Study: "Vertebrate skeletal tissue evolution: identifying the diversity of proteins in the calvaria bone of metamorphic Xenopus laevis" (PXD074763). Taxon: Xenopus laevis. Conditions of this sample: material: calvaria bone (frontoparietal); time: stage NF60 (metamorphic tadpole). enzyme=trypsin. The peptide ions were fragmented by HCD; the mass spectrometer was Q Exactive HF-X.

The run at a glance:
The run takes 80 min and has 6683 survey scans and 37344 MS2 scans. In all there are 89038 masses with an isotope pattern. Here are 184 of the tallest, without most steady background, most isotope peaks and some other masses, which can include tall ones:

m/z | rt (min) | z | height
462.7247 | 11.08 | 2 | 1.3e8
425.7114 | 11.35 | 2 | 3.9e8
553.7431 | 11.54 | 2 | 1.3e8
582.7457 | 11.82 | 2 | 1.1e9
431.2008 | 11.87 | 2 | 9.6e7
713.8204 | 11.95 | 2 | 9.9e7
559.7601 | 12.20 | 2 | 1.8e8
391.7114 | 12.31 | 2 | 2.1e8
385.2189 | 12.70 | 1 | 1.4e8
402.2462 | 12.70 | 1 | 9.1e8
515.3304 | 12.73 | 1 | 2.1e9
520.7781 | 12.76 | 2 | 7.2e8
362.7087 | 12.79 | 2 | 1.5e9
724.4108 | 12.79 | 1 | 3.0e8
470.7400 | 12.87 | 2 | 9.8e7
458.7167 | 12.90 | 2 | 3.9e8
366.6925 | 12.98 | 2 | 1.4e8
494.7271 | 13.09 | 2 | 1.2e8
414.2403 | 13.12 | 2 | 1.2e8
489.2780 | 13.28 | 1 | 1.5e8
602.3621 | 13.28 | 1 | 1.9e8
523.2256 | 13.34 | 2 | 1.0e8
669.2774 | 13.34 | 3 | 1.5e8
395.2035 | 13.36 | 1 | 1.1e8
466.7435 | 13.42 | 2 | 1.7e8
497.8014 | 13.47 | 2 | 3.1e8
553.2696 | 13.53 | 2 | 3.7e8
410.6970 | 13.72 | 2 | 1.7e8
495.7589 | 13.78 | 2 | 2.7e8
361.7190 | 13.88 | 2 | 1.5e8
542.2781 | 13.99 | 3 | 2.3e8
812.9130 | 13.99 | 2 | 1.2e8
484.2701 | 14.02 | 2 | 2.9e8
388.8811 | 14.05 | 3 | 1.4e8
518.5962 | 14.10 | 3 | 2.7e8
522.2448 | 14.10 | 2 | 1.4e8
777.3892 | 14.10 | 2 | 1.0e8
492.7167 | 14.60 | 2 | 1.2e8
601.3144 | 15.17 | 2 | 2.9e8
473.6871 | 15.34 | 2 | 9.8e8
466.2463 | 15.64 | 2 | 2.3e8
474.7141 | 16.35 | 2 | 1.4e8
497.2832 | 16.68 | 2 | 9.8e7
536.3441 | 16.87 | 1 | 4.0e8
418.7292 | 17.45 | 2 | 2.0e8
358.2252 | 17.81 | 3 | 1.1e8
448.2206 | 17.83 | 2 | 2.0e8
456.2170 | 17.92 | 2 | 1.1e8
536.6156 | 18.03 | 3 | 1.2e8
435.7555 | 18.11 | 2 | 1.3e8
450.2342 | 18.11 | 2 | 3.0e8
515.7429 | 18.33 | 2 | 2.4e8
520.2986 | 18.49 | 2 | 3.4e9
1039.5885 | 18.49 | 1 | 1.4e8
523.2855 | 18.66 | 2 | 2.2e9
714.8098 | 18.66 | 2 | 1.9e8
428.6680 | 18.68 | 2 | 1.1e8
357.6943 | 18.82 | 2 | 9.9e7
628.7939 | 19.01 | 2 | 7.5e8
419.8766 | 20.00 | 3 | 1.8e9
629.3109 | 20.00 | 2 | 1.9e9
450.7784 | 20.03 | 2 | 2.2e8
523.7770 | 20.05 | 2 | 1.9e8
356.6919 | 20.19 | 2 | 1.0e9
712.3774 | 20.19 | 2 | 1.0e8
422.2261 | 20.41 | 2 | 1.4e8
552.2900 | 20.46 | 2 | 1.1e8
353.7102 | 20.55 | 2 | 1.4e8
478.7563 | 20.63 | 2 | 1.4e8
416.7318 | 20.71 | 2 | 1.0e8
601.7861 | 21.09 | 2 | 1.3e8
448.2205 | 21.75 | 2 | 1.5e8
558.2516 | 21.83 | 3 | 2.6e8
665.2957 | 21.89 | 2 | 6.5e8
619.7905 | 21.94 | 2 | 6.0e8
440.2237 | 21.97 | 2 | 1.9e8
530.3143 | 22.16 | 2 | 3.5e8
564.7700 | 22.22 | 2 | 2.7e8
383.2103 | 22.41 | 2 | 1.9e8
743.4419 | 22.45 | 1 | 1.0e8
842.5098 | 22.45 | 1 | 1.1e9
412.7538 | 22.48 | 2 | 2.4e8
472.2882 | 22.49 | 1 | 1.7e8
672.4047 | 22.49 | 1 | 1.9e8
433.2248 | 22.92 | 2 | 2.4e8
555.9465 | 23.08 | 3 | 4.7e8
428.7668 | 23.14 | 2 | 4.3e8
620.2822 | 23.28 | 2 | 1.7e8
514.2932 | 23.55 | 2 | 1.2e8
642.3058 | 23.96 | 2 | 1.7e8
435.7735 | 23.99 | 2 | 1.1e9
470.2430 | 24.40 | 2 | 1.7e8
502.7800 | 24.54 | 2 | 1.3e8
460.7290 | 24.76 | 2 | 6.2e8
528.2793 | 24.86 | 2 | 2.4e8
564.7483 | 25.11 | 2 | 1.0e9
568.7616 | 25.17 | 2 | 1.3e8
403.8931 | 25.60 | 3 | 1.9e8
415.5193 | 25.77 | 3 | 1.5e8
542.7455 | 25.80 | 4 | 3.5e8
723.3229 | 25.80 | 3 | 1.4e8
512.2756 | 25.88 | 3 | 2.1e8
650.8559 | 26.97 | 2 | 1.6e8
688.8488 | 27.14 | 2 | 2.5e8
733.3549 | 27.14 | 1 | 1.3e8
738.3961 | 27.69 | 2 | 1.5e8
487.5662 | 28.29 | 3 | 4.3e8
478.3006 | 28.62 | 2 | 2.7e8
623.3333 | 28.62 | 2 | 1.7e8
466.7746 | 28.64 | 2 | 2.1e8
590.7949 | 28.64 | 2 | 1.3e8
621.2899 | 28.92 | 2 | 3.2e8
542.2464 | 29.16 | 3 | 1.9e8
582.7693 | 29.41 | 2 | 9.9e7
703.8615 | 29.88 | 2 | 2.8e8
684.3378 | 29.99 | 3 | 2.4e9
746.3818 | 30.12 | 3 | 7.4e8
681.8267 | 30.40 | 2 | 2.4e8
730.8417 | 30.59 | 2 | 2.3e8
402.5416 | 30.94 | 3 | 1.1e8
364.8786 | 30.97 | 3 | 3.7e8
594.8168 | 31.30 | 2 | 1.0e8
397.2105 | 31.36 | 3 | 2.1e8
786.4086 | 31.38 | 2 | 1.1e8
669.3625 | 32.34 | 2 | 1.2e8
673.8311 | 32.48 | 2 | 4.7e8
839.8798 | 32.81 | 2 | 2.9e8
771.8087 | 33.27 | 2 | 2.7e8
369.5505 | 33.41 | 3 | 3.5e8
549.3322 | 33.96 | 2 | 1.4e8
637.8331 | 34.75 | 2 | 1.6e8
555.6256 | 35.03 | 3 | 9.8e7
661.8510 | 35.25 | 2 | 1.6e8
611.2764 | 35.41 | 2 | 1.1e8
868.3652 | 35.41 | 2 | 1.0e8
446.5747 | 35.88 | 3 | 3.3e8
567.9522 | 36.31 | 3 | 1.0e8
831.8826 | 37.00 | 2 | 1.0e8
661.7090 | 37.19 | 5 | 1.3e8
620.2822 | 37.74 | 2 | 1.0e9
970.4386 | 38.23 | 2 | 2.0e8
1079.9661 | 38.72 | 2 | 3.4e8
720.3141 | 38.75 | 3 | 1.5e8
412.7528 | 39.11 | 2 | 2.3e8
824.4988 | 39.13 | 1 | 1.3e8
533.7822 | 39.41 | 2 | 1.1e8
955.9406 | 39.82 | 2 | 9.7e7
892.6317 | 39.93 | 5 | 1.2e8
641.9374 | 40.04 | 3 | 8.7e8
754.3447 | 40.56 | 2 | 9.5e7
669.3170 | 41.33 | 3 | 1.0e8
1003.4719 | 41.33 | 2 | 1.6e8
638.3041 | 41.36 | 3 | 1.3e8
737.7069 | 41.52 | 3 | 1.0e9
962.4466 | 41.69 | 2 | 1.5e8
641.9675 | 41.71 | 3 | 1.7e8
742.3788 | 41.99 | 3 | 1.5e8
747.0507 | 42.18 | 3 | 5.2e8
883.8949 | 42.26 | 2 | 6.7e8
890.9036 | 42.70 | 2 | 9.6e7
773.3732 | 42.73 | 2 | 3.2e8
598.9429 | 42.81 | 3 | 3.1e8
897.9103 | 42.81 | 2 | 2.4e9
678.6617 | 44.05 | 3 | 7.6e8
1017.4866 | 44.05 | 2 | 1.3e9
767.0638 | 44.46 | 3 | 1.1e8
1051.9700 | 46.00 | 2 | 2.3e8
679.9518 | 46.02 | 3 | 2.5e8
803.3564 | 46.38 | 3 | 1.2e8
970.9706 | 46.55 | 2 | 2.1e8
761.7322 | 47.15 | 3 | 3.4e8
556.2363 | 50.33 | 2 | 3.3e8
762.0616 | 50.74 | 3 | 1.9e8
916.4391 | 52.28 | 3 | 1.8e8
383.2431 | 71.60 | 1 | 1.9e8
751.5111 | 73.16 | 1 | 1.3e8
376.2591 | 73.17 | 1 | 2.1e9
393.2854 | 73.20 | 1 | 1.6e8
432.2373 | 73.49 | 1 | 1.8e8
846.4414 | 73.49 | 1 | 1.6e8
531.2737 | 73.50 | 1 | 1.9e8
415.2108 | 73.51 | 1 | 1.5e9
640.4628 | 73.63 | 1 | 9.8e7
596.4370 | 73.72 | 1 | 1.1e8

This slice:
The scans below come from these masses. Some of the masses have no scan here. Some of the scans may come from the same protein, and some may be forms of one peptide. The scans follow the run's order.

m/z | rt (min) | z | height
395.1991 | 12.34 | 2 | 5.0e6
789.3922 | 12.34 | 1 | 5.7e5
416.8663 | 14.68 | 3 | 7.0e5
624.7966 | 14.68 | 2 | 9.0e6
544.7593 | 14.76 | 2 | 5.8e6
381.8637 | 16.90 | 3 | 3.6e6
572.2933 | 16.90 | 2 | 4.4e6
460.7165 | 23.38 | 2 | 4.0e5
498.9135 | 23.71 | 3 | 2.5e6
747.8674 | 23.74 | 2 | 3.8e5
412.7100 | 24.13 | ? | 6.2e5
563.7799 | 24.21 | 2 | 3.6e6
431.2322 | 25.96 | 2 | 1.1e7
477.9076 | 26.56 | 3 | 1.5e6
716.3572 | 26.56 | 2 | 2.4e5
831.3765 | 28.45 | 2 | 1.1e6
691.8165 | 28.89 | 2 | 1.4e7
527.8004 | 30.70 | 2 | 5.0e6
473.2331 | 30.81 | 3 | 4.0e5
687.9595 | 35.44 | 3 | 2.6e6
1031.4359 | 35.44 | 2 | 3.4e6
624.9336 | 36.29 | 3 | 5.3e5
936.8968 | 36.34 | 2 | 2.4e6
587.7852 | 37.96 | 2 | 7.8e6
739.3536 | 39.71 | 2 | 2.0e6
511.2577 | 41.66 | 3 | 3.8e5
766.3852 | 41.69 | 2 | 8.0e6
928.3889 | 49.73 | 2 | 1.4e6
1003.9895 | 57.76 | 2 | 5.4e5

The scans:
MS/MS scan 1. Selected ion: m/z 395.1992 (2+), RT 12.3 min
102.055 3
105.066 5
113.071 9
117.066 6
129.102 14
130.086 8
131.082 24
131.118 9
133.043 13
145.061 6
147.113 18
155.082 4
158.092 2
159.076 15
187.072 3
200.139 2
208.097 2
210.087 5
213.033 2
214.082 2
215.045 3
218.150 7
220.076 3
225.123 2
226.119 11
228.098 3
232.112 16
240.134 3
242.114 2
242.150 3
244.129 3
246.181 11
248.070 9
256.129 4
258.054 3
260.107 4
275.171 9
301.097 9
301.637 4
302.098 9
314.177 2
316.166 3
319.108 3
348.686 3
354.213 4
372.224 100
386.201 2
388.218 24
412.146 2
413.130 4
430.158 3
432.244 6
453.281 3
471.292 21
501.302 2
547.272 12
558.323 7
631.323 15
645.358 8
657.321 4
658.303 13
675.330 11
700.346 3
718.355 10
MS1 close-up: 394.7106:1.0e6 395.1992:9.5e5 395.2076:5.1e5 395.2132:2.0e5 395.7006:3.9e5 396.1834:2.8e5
Assigned peaks: 372.224 y4, 131.082 a2, 471.292 y5, 147.113 y1, 232.112 internal C(cam)V-CO, 159.076 b2, 631.323 y6, 129.102 y1-H2O, 133.043 immonium C(cam), 226.119 internal PGA, 718.355 y7, 248.070 internal SC(cam), 275.171 y3, 301.097 b3-H2O, 130.086 y1-NH3, 218.150 y2, 260.107 internal C(cam)V, 354.213 y4-H2O, 155.082 internal PG, 700.346 y7-H2O, 319.108 b3, 220.076 internal SC(cam)-CO, 316.166 y6^2, 200.139 y2-H2O
Candidates:
* ASC(cam)VPGAK (0.99)
From: Serotransferrin-B (tf-b, Q6PGT3) (or a close relative)

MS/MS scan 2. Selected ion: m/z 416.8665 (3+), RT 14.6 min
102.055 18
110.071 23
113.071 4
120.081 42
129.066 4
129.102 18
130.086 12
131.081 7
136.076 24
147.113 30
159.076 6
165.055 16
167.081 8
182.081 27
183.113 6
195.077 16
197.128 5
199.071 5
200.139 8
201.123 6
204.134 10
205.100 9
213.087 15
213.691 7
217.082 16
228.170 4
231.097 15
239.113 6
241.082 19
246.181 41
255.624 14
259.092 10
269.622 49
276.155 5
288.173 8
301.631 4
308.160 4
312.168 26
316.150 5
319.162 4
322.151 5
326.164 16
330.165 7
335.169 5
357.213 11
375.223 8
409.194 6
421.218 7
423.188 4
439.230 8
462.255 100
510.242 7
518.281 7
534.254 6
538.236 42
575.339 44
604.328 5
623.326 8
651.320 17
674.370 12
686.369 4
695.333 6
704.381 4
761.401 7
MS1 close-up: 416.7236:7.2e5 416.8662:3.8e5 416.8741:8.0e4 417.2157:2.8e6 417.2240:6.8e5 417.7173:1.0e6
Assigned peaks: 120.081 immonium F, 147.113 y1, 312.168 a3, 110.071 immonium H, 129.102 y1-H2O, 102.055 immonium E, 130.086 y1-NH3, 204.134 y2, 439.230 b4, 421.218 b4-H2O, 239.113 b2, 534.254 y5, 322.151 b3-H2O, 319.162 y3
Candidates:
* HTTVFENTDGK (0.99)
From: Serotransferrin-B (tf-b, Q6PGT3) (or a close relative)

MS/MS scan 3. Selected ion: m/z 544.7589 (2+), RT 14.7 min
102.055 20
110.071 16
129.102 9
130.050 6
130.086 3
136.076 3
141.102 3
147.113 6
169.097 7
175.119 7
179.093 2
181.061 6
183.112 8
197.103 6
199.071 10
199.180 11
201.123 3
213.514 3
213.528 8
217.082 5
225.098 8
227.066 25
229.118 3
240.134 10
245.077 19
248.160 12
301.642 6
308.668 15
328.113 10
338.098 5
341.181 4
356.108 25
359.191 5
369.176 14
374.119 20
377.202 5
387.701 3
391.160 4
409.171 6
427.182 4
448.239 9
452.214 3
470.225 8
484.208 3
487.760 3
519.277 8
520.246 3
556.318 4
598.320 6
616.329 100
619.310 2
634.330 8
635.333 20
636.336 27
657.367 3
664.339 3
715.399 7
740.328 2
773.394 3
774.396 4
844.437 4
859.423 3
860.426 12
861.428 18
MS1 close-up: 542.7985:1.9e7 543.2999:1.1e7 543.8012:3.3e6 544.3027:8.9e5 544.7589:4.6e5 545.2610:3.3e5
Assigned peaks: 616.329 y6, 356.108 b3-H2O, 227.066 b2-H2O, 374.119 b3, 102.055 a1, 245.077 b2, 308.668 y6^2, 369.176 internal PAAE, 248.160 y2, 240.134 internal PAA, 129.102 y1-H2O, 448.239 y4, 519.277 y5, 470.225 internal PAAET, 715.399 y7, 169.097 internal PA, 598.320 y6-H2O, 147.113 y1, 359.191 y3-H2O, 217.082 a2, 377.202 y3, 844.437 y8, 229.118 internal EV, 201.123 internal EV-CO, 130.086 y1-NH3, 141.102 internal PA-CO
Candidates:
* EDEVPAAETK (0.99)
From: Serotransferrin-B (tf-b, Q6PGT3)

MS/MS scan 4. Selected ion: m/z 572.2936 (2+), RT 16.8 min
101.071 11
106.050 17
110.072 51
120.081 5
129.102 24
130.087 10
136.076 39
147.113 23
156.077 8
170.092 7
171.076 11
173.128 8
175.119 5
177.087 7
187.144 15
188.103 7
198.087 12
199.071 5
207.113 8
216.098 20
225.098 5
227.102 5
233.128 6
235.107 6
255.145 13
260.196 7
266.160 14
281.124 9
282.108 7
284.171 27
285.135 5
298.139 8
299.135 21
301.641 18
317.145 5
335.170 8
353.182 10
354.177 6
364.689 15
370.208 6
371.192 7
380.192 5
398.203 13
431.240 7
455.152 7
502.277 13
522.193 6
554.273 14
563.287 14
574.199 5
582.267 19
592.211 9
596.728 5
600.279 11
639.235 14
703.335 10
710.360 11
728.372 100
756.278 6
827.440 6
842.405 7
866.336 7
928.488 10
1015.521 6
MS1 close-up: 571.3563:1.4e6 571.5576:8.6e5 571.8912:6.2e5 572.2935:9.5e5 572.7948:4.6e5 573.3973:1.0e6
Assigned peaks: 728.372 y6, 110.072 immonium H, 284.171 y2, 129.102 y1-H2O, 147.113 y1, 299.135 b3-H2O, 216.098 b2, 582.267 internal PEAFH, 364.689 y6^2, 563.287 p-H2O^2, 266.160 y2-H2O, 398.203 b4-H2O, 502.277 y4, 198.087 b2-H2O, 101.071 a1, 710.360 y6-H2O, 928.488 y8, 130.087 y1-NH3, 298.139 internal PEA, 188.103 a2, 842.405 b8-H2O, 431.240 y3, 1015.521 y9, 827.440 y7, 120.081 immonium F, 285.135 internal FH, 317.145 b3, 199.071 b2-NH3, 227.102 internal PE
Candidates:
* QSTVPEAFHK (0.99)
From: Serotransferrin-B (tf-b, Q6PGT3)

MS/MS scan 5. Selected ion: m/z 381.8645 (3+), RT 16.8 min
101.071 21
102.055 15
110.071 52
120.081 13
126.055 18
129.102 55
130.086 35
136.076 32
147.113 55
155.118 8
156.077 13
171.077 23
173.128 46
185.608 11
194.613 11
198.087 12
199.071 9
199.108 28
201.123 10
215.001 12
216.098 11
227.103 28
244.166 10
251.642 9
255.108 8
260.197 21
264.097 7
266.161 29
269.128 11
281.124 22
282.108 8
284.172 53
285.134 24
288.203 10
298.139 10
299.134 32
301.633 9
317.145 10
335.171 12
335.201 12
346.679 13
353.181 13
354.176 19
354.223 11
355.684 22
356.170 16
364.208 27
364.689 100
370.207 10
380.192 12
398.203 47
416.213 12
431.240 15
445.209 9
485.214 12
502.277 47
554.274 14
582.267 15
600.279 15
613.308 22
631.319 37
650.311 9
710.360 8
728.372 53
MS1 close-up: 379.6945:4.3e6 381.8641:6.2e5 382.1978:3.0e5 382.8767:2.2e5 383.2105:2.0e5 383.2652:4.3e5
The same neutral mass as scan 4, at another charge and at about the same time. Recurring here: that scan's b2, b3, y1, y2, y3, y4, y6 and y6^2.
Assigned peaks: 364.689 y6^2, 147.113 y1, 129.102 y1-H2O, 728.372 y6, 284.172 y2, 110.071 immonium H, 398.203 b4-H2O, 502.277 y4, 173.128 internal TV-CO, 631.319 y5, 130.086 y1-NH3, 299.134 b3-H2O, 266.161 y2-H2O, 227.103 internal PE, 199.108 internal PE-CO, 285.134 internal FH, 613.308 y5-H2O, 355.684 y6-H2O^2, 101.071 a1, 356.170 internal AFH, 102.055 immonium E, 431.240 y3, 582.267 internal PEAFH, 120.081 immonium F, 416.213 b4, 198.087 b2-H2O, 485.214 internal EAFH, 216.098 b2, 317.145 b3, 298.139 internal PEA, 201.123 internal TV, 251.642 y4^2, 445.209 internal PEAF, 199.071 b2-NH3, 710.360 y6-H2O
Candidates:
* QSTVPEAFHK (0.99)
From: Serotransferrin-B (tf-b, Q6PGT3)

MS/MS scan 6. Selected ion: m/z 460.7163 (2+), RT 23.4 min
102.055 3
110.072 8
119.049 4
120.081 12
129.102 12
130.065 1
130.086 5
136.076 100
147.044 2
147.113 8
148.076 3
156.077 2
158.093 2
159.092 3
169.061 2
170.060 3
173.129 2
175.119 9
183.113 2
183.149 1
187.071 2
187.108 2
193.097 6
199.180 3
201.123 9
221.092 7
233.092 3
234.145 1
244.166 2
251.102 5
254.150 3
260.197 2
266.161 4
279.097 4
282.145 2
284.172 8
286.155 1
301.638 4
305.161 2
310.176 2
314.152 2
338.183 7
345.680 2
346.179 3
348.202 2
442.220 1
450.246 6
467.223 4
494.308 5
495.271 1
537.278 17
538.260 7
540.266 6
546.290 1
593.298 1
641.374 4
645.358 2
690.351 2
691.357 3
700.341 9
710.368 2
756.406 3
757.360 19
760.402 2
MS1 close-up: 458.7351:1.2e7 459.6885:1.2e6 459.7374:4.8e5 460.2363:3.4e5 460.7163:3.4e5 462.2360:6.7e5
Assigned peaks: 136.076 immonium Y, 757.360 y7, 537.278 y5, 120.081 immonium F, 700.341 y6, 175.119 y1, 221.092 b2, 450.246 y4, 193.097 a2, 251.102 internal YS, 233.092 internal YS-H2O, 305.161 y2-NH3, 158.093 y1-NH3
Candidates:
* YGYSGAFR (0.99)
From: Serotransferrin-B (tf-b, Q6PGT3) (or a close relative)

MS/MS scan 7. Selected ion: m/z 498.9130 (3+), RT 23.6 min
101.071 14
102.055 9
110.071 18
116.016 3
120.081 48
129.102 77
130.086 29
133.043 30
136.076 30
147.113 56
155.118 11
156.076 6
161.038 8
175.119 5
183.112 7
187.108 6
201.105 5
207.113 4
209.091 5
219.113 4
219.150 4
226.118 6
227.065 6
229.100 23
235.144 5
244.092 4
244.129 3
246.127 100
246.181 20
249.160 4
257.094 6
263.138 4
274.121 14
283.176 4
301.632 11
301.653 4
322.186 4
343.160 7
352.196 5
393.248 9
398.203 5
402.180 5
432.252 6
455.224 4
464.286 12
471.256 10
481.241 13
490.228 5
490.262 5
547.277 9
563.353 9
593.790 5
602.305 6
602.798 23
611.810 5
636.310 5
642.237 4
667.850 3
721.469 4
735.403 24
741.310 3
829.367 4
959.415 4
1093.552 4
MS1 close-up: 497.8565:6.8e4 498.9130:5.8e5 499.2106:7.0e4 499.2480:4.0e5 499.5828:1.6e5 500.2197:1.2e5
Assigned peaks: 246.127 a2, 129.102 y1-H2O, 147.113 y1, 120.081 immonium F, 133.043 a1, 130.086 y1-NH3, 735.403 y7, 602.798 y11-NH3^2, 246.181 y2, 101.071 immonium Q, 274.121 b2, 464.286 y4, 393.248 y3, 547.277 y10^2, 563.353 y5, 343.160 internal GDVA, 432.252 y8^2, 602.305 y11-H2O^2, 402.180 b3, 1093.552 y10, 244.092 internal QD, 219.113 internal AF, 667.850 y12^2, 244.129 internal DK
Candidates:
* C(cam)LQDDKGDVAFVK (0.99)
From: Serotransferrin-B (tf-b, Q6PGT3)

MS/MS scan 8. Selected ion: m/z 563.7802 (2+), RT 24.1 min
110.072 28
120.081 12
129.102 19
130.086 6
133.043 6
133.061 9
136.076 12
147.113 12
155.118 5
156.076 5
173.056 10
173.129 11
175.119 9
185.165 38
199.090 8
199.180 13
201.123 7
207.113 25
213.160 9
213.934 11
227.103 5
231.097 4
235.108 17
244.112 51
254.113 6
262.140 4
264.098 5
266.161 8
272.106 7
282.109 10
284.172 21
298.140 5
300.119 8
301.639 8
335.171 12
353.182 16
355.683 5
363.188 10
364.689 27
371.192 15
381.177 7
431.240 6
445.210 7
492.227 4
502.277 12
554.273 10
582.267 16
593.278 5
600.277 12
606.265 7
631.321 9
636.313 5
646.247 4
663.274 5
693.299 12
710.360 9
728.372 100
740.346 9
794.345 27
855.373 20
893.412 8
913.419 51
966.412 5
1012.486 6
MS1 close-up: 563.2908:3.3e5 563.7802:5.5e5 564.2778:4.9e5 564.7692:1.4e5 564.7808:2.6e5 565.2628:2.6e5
Compared with scan 5, the neutral mass is about 17.03 Da lighter. Shared peaks include scan 5's y1, y2, y3, y4, y5, y6 and y6^2. Moved by the same mass: scan 5's b3 to 300.119.
Assigned peaks: 728.372 y6, 110.072 immonium H, 364.689 y6^2, 284.172 y2, 129.102 y1-H2O, 582.267 internal PEAFH, 502.277 y4, 120.081 immonium F, 147.113 y1, 282.109 b3-H2O, 710.360 y6-H2O, 631.321 y5, 266.161 y2-H2O, 300.119 b3, 381.177 b4-H2O, 445.210 internal PEAF, 130.086 y1-NH3, 431.240 y3, 355.683 y6-H2O^2, 298.140 internal PEA
Candidates:
* (pyro)-QSTVPEAFHK (0.99)
From: Serotransferrin-B (tf-b, Q6PGT3)

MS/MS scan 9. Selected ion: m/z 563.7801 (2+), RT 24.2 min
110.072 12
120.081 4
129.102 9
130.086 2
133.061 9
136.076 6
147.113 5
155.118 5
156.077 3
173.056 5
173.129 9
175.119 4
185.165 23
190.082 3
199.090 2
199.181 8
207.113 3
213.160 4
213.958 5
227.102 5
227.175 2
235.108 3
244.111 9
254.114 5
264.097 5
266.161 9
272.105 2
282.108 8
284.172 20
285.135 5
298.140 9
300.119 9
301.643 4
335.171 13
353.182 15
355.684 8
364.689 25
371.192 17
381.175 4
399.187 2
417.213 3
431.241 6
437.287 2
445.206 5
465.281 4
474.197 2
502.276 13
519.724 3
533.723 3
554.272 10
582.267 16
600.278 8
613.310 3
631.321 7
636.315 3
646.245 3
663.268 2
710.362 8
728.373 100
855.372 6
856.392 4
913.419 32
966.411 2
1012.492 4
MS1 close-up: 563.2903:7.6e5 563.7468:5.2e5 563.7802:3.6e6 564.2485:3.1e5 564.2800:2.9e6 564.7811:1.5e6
The same precursor as scan 8 and at about the same time. The peaks in common include that scan's b3, y1, y2, y3, y4, y5, y6 and y6^2.
Assigned peaks: 728.373 y6, 364.689 y6^2, 284.172 y2, 371.192 a4, 582.267 internal PEAFH, 502.276 y4, 110.072 immonium H, 129.102 y1-H2O, 266.161 y2-H2O, 300.119 b3, 298.140 internal PEA, 282.108 b3-H2O, 710.362 y6-H2O, 355.684 y6-H2O^2, 631.321 y5, 431.241 y3, 227.102 internal PE, 285.135 internal FH, 445.206 internal PEAF, 147.113 y1, 381.175 b4-H2O, 120.081 immonium F, 613.310 y5-H2O, 399.187 b4, 130.086 y1-NH3
Candidates:
* (pyro)-QSTVPEAFHK (0.99)
From: Serotransferrin-B (tf-b, Q6PGT3)

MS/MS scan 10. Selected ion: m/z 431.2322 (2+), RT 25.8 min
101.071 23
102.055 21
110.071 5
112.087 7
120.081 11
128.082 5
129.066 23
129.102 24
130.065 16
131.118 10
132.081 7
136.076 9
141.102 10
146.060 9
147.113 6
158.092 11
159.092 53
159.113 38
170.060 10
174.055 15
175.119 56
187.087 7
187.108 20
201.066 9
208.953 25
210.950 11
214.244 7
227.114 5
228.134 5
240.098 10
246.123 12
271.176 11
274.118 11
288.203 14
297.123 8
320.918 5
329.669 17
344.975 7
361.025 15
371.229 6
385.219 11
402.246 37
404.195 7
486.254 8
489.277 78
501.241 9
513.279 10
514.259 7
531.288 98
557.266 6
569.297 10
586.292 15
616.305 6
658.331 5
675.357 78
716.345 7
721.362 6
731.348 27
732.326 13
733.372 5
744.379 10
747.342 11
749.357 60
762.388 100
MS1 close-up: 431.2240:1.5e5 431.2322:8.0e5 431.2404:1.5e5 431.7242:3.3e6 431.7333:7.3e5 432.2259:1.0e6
Assigned peaks: 762.388 y6, 489.277 y4, 675.357 y5, 175.119 y1, 159.092 immonium W, 159.113 a2, 402.246 y3, 187.108 b2, 329.669 y5-NH3^2, 288.203 y2, 246.123 internal SW-CO, 385.219 y3-NH3, 271.176 y2-NH3, 274.118 internal SW, 158.092 y1-NH3, 744.379 y6-H2O, 112.087 immonium R-NH3, 658.331 y5-NH3, 228.134 internal NL
Candidates:
* VSWSNLR (0.98)
From: Serotransferrin-B (tf-b, Q6PGT3) (or a close relative)

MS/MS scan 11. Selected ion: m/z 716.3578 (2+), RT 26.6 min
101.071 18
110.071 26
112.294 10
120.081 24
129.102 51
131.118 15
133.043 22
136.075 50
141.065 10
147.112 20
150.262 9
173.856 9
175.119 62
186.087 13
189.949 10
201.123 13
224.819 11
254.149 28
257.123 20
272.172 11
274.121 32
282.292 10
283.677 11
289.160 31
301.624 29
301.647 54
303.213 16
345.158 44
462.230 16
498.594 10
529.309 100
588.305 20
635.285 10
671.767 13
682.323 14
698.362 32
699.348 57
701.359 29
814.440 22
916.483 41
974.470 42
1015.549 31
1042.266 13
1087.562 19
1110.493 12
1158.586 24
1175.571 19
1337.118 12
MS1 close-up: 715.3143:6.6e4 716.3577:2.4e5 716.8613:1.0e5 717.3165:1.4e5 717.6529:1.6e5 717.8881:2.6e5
Assigned peaks: 529.309 y4, 175.119 y1, 345.158 b3, 974.470 y8, 274.121 b2, 701.359 y6, 1158.586 y10, 814.440 y7, 133.043 immonium C(cam), 1087.562 y9, 303.213 y2
Candidates:
* LC(cam)ALC(cam)IGDPEKR (0.99)
From: Serotransferrin-B (tf-b, Q6PGT3)

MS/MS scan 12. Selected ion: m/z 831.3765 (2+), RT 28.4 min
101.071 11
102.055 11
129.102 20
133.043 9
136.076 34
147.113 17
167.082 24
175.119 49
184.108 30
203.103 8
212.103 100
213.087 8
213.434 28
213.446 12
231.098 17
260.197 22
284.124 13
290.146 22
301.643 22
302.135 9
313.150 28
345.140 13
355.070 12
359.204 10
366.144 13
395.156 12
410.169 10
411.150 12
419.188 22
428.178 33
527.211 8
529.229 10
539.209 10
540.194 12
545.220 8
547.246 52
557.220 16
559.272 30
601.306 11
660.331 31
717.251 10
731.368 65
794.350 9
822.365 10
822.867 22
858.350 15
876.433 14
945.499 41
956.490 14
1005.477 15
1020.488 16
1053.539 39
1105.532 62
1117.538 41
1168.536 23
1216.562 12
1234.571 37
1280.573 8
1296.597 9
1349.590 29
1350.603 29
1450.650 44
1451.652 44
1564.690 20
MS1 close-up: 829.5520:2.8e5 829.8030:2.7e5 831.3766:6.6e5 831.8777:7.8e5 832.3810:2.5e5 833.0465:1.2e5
Assigned peaks: 212.103 b2, 731.368 y6, 1105.532 y9, 547.246 y4, 175.119 y1, 1451.652 y12+i, 1450.650 y12, 945.499 y8, 1234.571 y10, 428.178 b4, 660.331 y5, 184.108 a2, 1350.603 y11+i, 1349.590 y11, 313.150 b3, 419.188 y3, 822.867 p-NH3^2, 290.146 y2, 1564.690 y13, 557.220 b5, 1216.562 y10-H2O, 411.150 b4-NH3, 540.194 b5-NH3, 101.071 immonium Q, 102.055 immonium E, 822.365 p-H2O^2, 539.209 b5-H2O, 717.251 b6, 410.169 b4-H2O, 133.043 immonium C(cam)
Candidates:
* PNTDEC(cam)LTAIQEDR (0.99)
From: Serotransferrin-B (tf-b, Q6PGT3)

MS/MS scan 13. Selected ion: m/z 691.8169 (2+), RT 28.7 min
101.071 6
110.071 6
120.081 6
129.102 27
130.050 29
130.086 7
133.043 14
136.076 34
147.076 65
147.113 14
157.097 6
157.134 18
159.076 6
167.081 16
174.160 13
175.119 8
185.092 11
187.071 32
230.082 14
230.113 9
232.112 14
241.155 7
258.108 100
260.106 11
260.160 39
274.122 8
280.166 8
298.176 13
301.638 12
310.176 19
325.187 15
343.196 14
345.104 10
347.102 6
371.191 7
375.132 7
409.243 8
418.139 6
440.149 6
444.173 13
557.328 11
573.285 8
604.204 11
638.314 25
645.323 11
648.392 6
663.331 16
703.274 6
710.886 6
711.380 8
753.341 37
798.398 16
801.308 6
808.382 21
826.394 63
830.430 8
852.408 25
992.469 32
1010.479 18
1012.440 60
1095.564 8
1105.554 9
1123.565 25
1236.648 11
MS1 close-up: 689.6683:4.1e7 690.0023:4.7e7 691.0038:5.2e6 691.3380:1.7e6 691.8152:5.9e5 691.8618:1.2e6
Assigned peaks: 258.108 b3, 1012.440 y9, 753.341 y7, 136.076 immonium Y, 187.071 b2, 129.102 y1-H2O, 638.314 y6, 852.408 y8, 310.176 y2, 133.043 immonium C(cam), 147.113 y1, 343.196 a4, 345.104 internal DGGD, 230.113 a3, 409.243 y3, 130.086 y1-NH3, 371.191 b4, 375.132 internal C(cam)VD, 159.076 a2
Candidates:
* ADAIC(cam)VDGGDVYK (0.99)
From: Serotransferrin-B (tf-b, Q6PGT3) (or a close relative)

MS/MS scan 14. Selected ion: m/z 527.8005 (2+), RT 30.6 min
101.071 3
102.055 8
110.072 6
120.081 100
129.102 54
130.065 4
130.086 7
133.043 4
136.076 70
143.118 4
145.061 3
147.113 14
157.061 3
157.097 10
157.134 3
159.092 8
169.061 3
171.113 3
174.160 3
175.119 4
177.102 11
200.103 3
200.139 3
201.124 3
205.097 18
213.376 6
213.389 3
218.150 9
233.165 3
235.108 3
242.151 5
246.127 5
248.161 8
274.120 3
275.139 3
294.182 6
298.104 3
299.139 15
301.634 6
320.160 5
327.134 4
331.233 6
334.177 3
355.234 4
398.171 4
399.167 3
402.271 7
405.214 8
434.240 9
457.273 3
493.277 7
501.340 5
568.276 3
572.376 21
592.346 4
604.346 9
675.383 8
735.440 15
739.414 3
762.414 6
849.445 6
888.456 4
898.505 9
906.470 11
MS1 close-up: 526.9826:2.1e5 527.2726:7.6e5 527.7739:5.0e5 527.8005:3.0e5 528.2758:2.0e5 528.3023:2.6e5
Assigned peaks: 136.076 immonium Y, 129.102 a2, 572.376 y6, 735.440 y7, 147.113 y1, 157.097 b2, 898.505 y8, 218.150 y2, 405.214 internal YAVA, 130.086 y1-NH3, 402.271 y4, 331.233 y3, 501.340 y5, 242.151 internal AVA, 320.160 b3, 355.234 internal AVAI, 398.171 internal YYA, 201.124 y2-NH3, 334.177 internal YAV, 200.139 y2-H2O
Candidates:
* GVYYAVAIAK (0.99)
From: Serotransferrin-B (tf-b, Q6PGT3)
Likely co-fragmented peptide: FGSSAGLWTK/2 at m/z 527.27, with 205.097 b2, 248.161 y2, 434.240 y3, 604.346 y5, 675.383 y6, 762.414 y7, 849.445 y8, 906.470 y9

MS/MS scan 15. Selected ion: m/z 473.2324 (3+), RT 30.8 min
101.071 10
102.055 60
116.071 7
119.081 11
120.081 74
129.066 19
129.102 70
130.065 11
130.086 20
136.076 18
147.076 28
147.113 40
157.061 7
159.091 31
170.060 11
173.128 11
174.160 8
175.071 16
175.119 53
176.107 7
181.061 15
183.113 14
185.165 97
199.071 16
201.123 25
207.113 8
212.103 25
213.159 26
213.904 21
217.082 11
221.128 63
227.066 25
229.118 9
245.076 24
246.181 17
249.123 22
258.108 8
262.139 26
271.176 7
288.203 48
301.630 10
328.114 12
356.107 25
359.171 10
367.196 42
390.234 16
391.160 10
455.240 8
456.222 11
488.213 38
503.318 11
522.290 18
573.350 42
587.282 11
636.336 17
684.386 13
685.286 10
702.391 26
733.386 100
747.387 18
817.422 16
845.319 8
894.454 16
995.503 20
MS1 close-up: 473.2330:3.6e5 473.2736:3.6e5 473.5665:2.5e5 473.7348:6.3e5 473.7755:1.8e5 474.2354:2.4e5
Assigned peaks: 120.081 immonium F, 129.102 y1-H2O, 102.055 immonium E, 147.113 y1, 147.076 a2, 262.139 y2, 995.503 y8, 130.086 y1-NH3, 747.387 y6, 175.071 b2, 390.234 y3, 894.454 y7, 503.318 y4, 258.108 b3-H2O, 157.061 b2-H2O
Candidates:
* SSTFTFDELKDK (0.99)
From: Serotransferrin-B (tf-b, Q6PGT3)

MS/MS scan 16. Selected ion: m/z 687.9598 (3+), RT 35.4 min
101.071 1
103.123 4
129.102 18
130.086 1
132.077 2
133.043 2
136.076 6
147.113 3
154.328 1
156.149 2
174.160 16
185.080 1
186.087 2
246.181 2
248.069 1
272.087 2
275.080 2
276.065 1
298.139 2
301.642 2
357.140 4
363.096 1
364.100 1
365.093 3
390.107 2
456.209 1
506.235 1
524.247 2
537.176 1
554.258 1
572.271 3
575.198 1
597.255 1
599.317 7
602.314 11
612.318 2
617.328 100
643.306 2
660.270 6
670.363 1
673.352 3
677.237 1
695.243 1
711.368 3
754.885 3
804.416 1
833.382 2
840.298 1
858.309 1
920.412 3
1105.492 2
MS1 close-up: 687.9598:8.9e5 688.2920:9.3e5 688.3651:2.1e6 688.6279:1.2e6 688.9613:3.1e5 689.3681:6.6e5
Assigned peaks: 129.102 y1-H2O, 602.314 y6, 136.076 immonium Y, 920.412 y9, 673.352 y7, 147.113 y1, 833.382 y8, 275.080 b2, 1105.492 y11, 246.181 y2, 390.107 b3, 133.043 immonium C(cam), 677.237 b6-H2O, 101.071 immonium Q, 858.309 b7, 695.243 b6, 130.086 y1-NH3, 537.176 b4, 840.298 b7-H2O
Candidates:
* NC(cam)DFASYVGQSC(cam)APGSDVK (0.99)
From: Serotransferrin-B (tf-b, Q6PGT3)

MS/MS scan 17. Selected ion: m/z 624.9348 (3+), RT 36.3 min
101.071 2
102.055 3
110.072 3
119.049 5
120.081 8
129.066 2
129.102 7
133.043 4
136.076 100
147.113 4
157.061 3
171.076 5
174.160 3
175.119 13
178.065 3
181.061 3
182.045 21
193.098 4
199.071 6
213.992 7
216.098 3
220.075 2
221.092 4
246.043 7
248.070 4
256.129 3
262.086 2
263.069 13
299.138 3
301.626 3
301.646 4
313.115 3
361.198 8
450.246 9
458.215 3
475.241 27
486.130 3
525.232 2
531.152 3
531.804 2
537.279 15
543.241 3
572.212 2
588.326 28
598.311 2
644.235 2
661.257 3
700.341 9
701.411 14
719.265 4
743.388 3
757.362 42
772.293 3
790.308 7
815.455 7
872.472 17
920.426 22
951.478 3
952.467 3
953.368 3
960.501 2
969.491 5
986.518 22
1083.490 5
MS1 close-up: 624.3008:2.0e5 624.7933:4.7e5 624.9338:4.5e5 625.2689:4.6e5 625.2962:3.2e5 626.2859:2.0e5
Relative to scan 6, the neutral mass is about 952.36 Da heavier. Shared peaks include that scan's y1, y4, y5, y6 and y7.
Assigned peaks: 136.076 immonium Y, 757.362 y7, 920.426 y8, 537.279 y5, 175.119 y1, 450.246 y4, 700.341 y6, 120.081 immonium F, 790.308 b8, 1083.490 y9, 248.070 b2, 193.098 internal YG-CO, 221.092 internal YG, 133.043 a1, 719.265 b7, 543.241 internal PSASEA, 102.055 immonium E, 772.293 b8-H2O, 216.098 internal SGA, 953.368 b9, 256.129 internal PSA, 101.071 internal GA-CO, 220.075 a2, 129.066 internal GA, 572.212 b6-H2O
Candidates:
* C(cam)SPSASEAYYGYSGAFR (0.99)
From: Serotransferrin-B (tf-b, Q6PGT3) (or a close relative)
Likely co-fragmented peptide: DM(ox)NGNIINWR/2 at m/z 624.79, with 263.069 b2, 361.198 y2, 475.241 y3, 588.326 y4, 661.257 b6, 701.411 y5, 815.455 y6, 872.472 y7, 986.518 y8

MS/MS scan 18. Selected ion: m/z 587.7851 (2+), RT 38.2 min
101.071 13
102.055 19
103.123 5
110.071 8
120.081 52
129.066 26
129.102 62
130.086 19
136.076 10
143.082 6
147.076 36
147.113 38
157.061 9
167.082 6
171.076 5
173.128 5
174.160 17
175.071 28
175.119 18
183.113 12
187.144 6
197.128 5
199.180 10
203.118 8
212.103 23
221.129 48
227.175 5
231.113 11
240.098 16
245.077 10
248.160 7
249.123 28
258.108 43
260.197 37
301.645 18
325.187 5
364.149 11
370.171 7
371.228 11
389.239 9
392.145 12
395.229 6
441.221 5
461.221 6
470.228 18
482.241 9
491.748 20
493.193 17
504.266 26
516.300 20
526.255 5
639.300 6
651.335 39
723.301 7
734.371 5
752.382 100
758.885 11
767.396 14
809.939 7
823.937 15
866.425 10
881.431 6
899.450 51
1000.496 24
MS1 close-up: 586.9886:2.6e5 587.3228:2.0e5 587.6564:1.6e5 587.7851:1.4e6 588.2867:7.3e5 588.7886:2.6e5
Relative to scan 15, the neutral mass is about 243.12 Da lighter. The peaks in common include that scan's b2 and y1. Moved by the same mass: scan 15's y4 to 260.197 (y2 here), y6 to 504.266 (y4 here), y7 to 651.335 (y5 here), y8 to 752.382 (y6 here).
Assigned peaks: 752.382 y6, 129.102 y1-H2O, 120.081 immonium F, 899.450 y7, 221.129 internal TF-CO, 258.108 b3-H2O, 651.335 y5, 147.113 y1, 260.197 y2, 147.076 a2, 249.123 internal TF, 175.071 b2, 504.266 y4, 1000.496 y8, 491.748 y8-H2O^2, 102.055 immonium E, 130.086 y1-NH3, 493.193 internal TFDE, 392.145 internal FDE, 364.149 internal TFD, 231.113 internal TF-H2O, 371.228 y3-H2O, 245.077 internal DE, 389.239 y3, 157.061 b2-H2O, 734.371 y6-H2O, 441.221 y7-H2O^2
Candidates:
* SSTFTFDELK (0.99)
From: Serotransferrin-B (tf-b, Q6PGT3)

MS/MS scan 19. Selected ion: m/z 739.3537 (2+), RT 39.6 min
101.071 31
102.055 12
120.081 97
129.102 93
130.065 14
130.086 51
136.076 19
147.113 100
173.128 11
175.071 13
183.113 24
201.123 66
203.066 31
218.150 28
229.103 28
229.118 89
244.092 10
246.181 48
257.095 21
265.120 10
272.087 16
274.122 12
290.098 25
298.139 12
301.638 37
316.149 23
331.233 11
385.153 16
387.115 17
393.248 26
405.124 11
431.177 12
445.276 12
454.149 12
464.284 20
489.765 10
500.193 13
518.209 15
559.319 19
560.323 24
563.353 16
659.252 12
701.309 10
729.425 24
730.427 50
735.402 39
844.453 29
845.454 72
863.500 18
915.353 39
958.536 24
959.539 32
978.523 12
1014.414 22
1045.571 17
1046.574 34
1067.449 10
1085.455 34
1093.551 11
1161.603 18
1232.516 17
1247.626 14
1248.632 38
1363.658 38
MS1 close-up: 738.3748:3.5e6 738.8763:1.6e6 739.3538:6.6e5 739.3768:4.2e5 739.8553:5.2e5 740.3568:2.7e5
Compared with scan 7, the neutral mass is about 17.02 Da lighter. Recurring here: scan 7's y1, y2, y3, y4, y5, y7 and y10. Moved by the same mass: scan 7's b2 to 257.095, b3 to 385.153.
Assigned peaks: 147.113 y1, 120.081 immonium F, 129.102 y1-H2O, 130.086 y1-NH3, 246.181 y2, 915.353 b8, 735.402 y7, 1085.455 b10, 101.071 immonium Q, 229.103 a2, 393.248 y3, 1014.414 b9, 257.095 b2, 464.284 y4, 863.500 y8, 1232.516 b11, 385.153 b3, 563.353 y5, 978.523 y9, 1093.551 y10, 1067.449 b10-H2O, 489.765 y9^2
Candidates:
* C(pyrocam)LQDDKGDVAFVK (0.75)
From: Serotransferrin-B (tf-b, Q6PGT3), if the peptide is right

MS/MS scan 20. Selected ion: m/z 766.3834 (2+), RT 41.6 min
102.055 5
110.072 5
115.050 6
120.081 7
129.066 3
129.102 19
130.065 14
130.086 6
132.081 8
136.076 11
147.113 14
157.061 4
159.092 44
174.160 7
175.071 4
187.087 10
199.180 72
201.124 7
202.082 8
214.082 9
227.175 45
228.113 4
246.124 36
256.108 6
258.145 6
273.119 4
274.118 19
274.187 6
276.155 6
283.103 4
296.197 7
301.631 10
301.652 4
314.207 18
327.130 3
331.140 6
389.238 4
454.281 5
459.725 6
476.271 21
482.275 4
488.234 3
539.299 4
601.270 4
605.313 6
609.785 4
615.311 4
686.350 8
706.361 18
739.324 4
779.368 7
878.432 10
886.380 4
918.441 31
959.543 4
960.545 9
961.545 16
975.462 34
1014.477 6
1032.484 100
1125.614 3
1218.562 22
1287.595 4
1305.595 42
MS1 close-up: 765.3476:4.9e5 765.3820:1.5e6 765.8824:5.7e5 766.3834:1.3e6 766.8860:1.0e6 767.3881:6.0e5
Assigned peaks: 1032.484 y10, 199.180 a2, 227.175 b2, 159.092 immonium W, 1305.595 y12, 246.124 internal SW-CO, 975.462 y9, 918.441 y8, 1218.562 y11, 476.271 y4, 274.118 internal SW, 129.102 y1-H2O, 706.361 y6, 314.207 b3, 147.113 y1, 201.124 internal LS, 296.197 b3-H2O, 115.050 internal GG, 605.313 y5, 258.145 y2-H2O, 1014.477 y10-H2O, 130.086 y1-NH3, 459.725 y8^2, 276.155 y2, 331.140 internal SWG, 256.108 internal SW-H2O, 102.055 immonium E, 389.238 y3, 1287.595 y12-H2O, 601.270 y11-NH3^2, 482.275 b4-H2O, 539.299 b5-H2O, 609.785 y11^2, 488.234 y9^2, 327.130 internal GGPD
Candidates:
* LLSWGGPDTESLEK (0.99)
From: Serotransferrin-B (tf-b, Q6PGT3)

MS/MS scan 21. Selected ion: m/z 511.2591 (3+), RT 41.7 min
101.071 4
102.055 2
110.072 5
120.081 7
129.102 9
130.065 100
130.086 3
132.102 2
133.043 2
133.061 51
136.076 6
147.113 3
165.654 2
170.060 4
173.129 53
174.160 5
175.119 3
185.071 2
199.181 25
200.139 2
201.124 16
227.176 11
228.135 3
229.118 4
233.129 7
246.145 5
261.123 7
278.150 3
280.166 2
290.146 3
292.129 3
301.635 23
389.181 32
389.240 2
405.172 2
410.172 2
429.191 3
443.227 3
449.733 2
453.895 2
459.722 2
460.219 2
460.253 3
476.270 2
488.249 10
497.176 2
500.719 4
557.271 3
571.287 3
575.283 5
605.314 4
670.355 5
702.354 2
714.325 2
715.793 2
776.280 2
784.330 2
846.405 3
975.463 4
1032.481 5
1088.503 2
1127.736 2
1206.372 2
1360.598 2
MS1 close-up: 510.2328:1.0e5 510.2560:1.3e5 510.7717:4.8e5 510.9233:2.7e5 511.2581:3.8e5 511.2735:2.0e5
Same neutral mass as scan 20, at another charge and at about the same time. The peaks in common include that scan's b2, y1, y3, y4, y5, y8^2, y9 and y10.
Assigned peaks: 199.181 a2, 227.176 b2, 129.102 y1-H2O, 1032.481 y10, 975.463 y9, 605.314 y5, 147.113 y1, 130.086 y1-NH3, 476.270 y4, 102.055 immonium E, 389.240 y3, 459.722 y8^2
Candidates:
* LLSWGGPDTESLEK (0.90)
From: Serotransferrin-B (tf-b, Q6PGT3)

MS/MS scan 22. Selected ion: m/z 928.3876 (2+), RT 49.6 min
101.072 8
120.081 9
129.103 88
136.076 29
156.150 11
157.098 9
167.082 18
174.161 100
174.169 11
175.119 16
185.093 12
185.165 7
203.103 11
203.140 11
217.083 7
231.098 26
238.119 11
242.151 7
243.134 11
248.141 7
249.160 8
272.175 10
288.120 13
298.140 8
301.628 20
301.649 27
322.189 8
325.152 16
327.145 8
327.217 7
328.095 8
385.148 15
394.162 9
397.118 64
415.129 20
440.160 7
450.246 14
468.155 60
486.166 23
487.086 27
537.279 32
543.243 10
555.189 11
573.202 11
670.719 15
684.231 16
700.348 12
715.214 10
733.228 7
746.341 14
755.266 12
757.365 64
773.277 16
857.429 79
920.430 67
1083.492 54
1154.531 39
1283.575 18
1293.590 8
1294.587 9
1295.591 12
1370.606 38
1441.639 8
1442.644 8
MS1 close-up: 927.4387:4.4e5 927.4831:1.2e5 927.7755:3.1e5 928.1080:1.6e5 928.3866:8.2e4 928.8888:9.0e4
Relative to scan 17, the neutral mass is about 17.02 Da lighter. Shared peaks include scan 17's y1, y4, y5, y6, y7, y8 and y9. Moved by the same mass: that scan's b8 to 773.277.
Assigned peaks: 920.430 y8, 757.365 y7, 397.118 b4-H2O, 468.155 b5-H2O, 1083.492 y9, 1154.531 y10, 1370.606 y12, 537.279 y5, 136.076 immonium Y, 486.166 b5, 415.129 b4, 167.082 internal SP-H2O, 1283.575 y11, 773.277 b8, 684.231 b7-H2O, 175.119 y1, 450.246 y4, 288.120 internal ASE, 185.093 internal SP, 700.348 y6, 755.266 b8-H2O, 573.202 b6, 555.189 b6-H2O, 543.243 internal PSASEA, 157.098 internal SP-CO, 120.081 immonium F, 1442.644 y13+i, 322.189 y2, 328.095 b3, 1441.639 y13, 217.083 internal SE
Candidates:
* C(pyrocam)SPSASEAYYGYSGAFR (0.70)
From: Serotransferrin-B (tf-b, Q6PGT3) (or a close relative), if the peptide is right

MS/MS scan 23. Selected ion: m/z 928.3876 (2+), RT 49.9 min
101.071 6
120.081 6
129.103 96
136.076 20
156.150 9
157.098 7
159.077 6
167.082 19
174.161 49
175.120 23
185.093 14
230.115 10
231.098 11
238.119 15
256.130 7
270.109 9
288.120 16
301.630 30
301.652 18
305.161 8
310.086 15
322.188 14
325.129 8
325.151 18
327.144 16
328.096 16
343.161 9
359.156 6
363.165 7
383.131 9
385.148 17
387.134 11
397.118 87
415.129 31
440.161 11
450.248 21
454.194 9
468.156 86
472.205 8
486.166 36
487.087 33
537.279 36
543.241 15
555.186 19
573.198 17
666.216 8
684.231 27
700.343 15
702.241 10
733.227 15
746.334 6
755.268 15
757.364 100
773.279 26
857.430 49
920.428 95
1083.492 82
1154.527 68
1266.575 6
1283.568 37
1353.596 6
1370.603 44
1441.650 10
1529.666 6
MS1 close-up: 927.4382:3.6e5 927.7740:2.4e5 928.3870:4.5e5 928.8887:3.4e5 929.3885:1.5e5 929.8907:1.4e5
Compared with scan 17, this peptide measures about 17.02 Da lighter. The peaks in common include scan 17's y1, y4, y5, y6, y7, y8 and y9. Moved by the same mass: scan 17's b7 to 702.241, b8 to 773.279.
Assigned peaks: 757.364 y7, 920.428 y8, 397.118 b4-H2O, 468.156 b5-H2O, 1083.492 y9, 1154.527 y10, 1370.603 y12, 1283.568 y11, 486.166 b5, 537.279 y5, 415.129 b4, 684.231 b7-H2O, 773.279 b8, 175.120 y1, 450.248 y4, 136.076 immonium Y, 555.186 b6-H2O, 167.082 internal SP-H2O, 573.198 b6, 328.096 b3, 288.120 internal ASE, 310.086 b3-H2O, 238.119 internal PSA-H2O, 700.343 y6, 543.241 internal PSASEA, 755.268 b8-H2O, 322.188 y2, 185.093 internal SP, 387.134 a4, 1441.650 y13, 702.241 b7, 343.161 internal SPSA, 270.109 internal ASE-H2O, 472.205 internal PSASE, 305.161 y2-NH3, 363.165 internal SGAF, 157.098 internal SP-CO, 256.130 internal PSA, 359.156 internal ASEA, 159.077 internal SA, 120.081 immonium F
Candidates:
* C(pyrocam)SPSASEAYYGYSGAFR (0.70)
From: Serotransferrin-B (tf-b, Q6PGT3) (or a close relative), if the peptide is right

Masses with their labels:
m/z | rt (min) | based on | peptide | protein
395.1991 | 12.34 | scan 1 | ASC(cam)VPGAK | tf-b (or a close relative)
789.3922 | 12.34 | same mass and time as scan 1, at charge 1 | ASC(cam)VPGAK | tf-b (or a close relative)
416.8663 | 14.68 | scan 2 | HTTVFENTDGK | tf-b (or a close relative)
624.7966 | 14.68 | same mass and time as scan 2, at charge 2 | HTTVFENTDGK | tf-b (or a close relative)
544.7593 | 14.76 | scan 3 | EDEVPAAETK | tf-b
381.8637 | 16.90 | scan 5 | QSTVPEAFHK | tf-b
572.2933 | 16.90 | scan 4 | QSTVPEAFHK | tf-b
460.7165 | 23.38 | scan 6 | YGYSGAFR | tf-b (or a close relative)
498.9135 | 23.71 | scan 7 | C(cam)LQDDKGDVAFVK | tf-b
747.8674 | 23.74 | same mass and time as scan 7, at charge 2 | C(cam)LQDDKGDVAFVK | tf-b
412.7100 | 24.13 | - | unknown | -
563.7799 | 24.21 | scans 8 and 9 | (pyro)-QSTVPEAFHK | tf-b
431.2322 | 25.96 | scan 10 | VSWSNLR | tf-b (or a close relative)
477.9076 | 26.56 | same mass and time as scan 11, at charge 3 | LC(cam)ALC(cam)IGDPEKR | tf-b
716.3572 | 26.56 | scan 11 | LC(cam)ALC(cam)IGDPEKR | tf-b
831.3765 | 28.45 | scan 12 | PNTDEC(cam)LTAIQEDR | tf-b
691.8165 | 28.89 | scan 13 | ADAIC(cam)VDGGDVYK | tf-b (or a close relative)
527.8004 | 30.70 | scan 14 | GVYYAVAIAK | tf-b
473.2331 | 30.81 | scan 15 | SSTFTFDELKDK | tf-b
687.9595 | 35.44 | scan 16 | NC(cam)DFASYVGQSC(cam)APGSDVK | tf-b
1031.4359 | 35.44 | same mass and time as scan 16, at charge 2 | NC(cam)DFASYVGQSC(cam)APGSDVK | tf-b
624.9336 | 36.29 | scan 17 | C(cam)SPSASEAYYGYSGAFR | tf-b (or a close relative)
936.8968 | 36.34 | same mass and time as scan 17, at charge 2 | C(cam)SPSASEAYYGYSGAFR | tf-b (or a close relative)
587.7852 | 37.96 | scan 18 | SSTFTFDELK | tf-b
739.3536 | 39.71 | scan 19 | C(pyrocam)LQDDKGDVAFVK (uncertain) | tf-b, if the peptide is right
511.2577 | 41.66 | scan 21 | LLSWGGPDTESLEK | tf-b
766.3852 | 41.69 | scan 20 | LLSWGGPDTESLEK | tf-b
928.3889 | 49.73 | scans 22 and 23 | C(pyrocam)SPSASEAYYGYSGAFR (uncertain) | tf-b (or a close relative), if the peptide is right
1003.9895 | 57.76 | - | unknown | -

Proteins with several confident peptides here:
- Scans 1, 2, 3, 4, 5, 6, 7, 8, 9, 10, 11, 12, 13, 14, 15, 16, 17, 18, 20 and 21: 16 peptides of Serotransferrin-B (tf-b, Q6PGT3). These scans cover residues 59-85, 120-131, 156-169, 177-184, 217-239, 342-351, 439-448, 453-459, 487-505, 508-519, 526-542 and 555-565 of its 701 residues. 6 of the peptides could also come from a close relative. Scans 19, 22 and 23 may belong here too.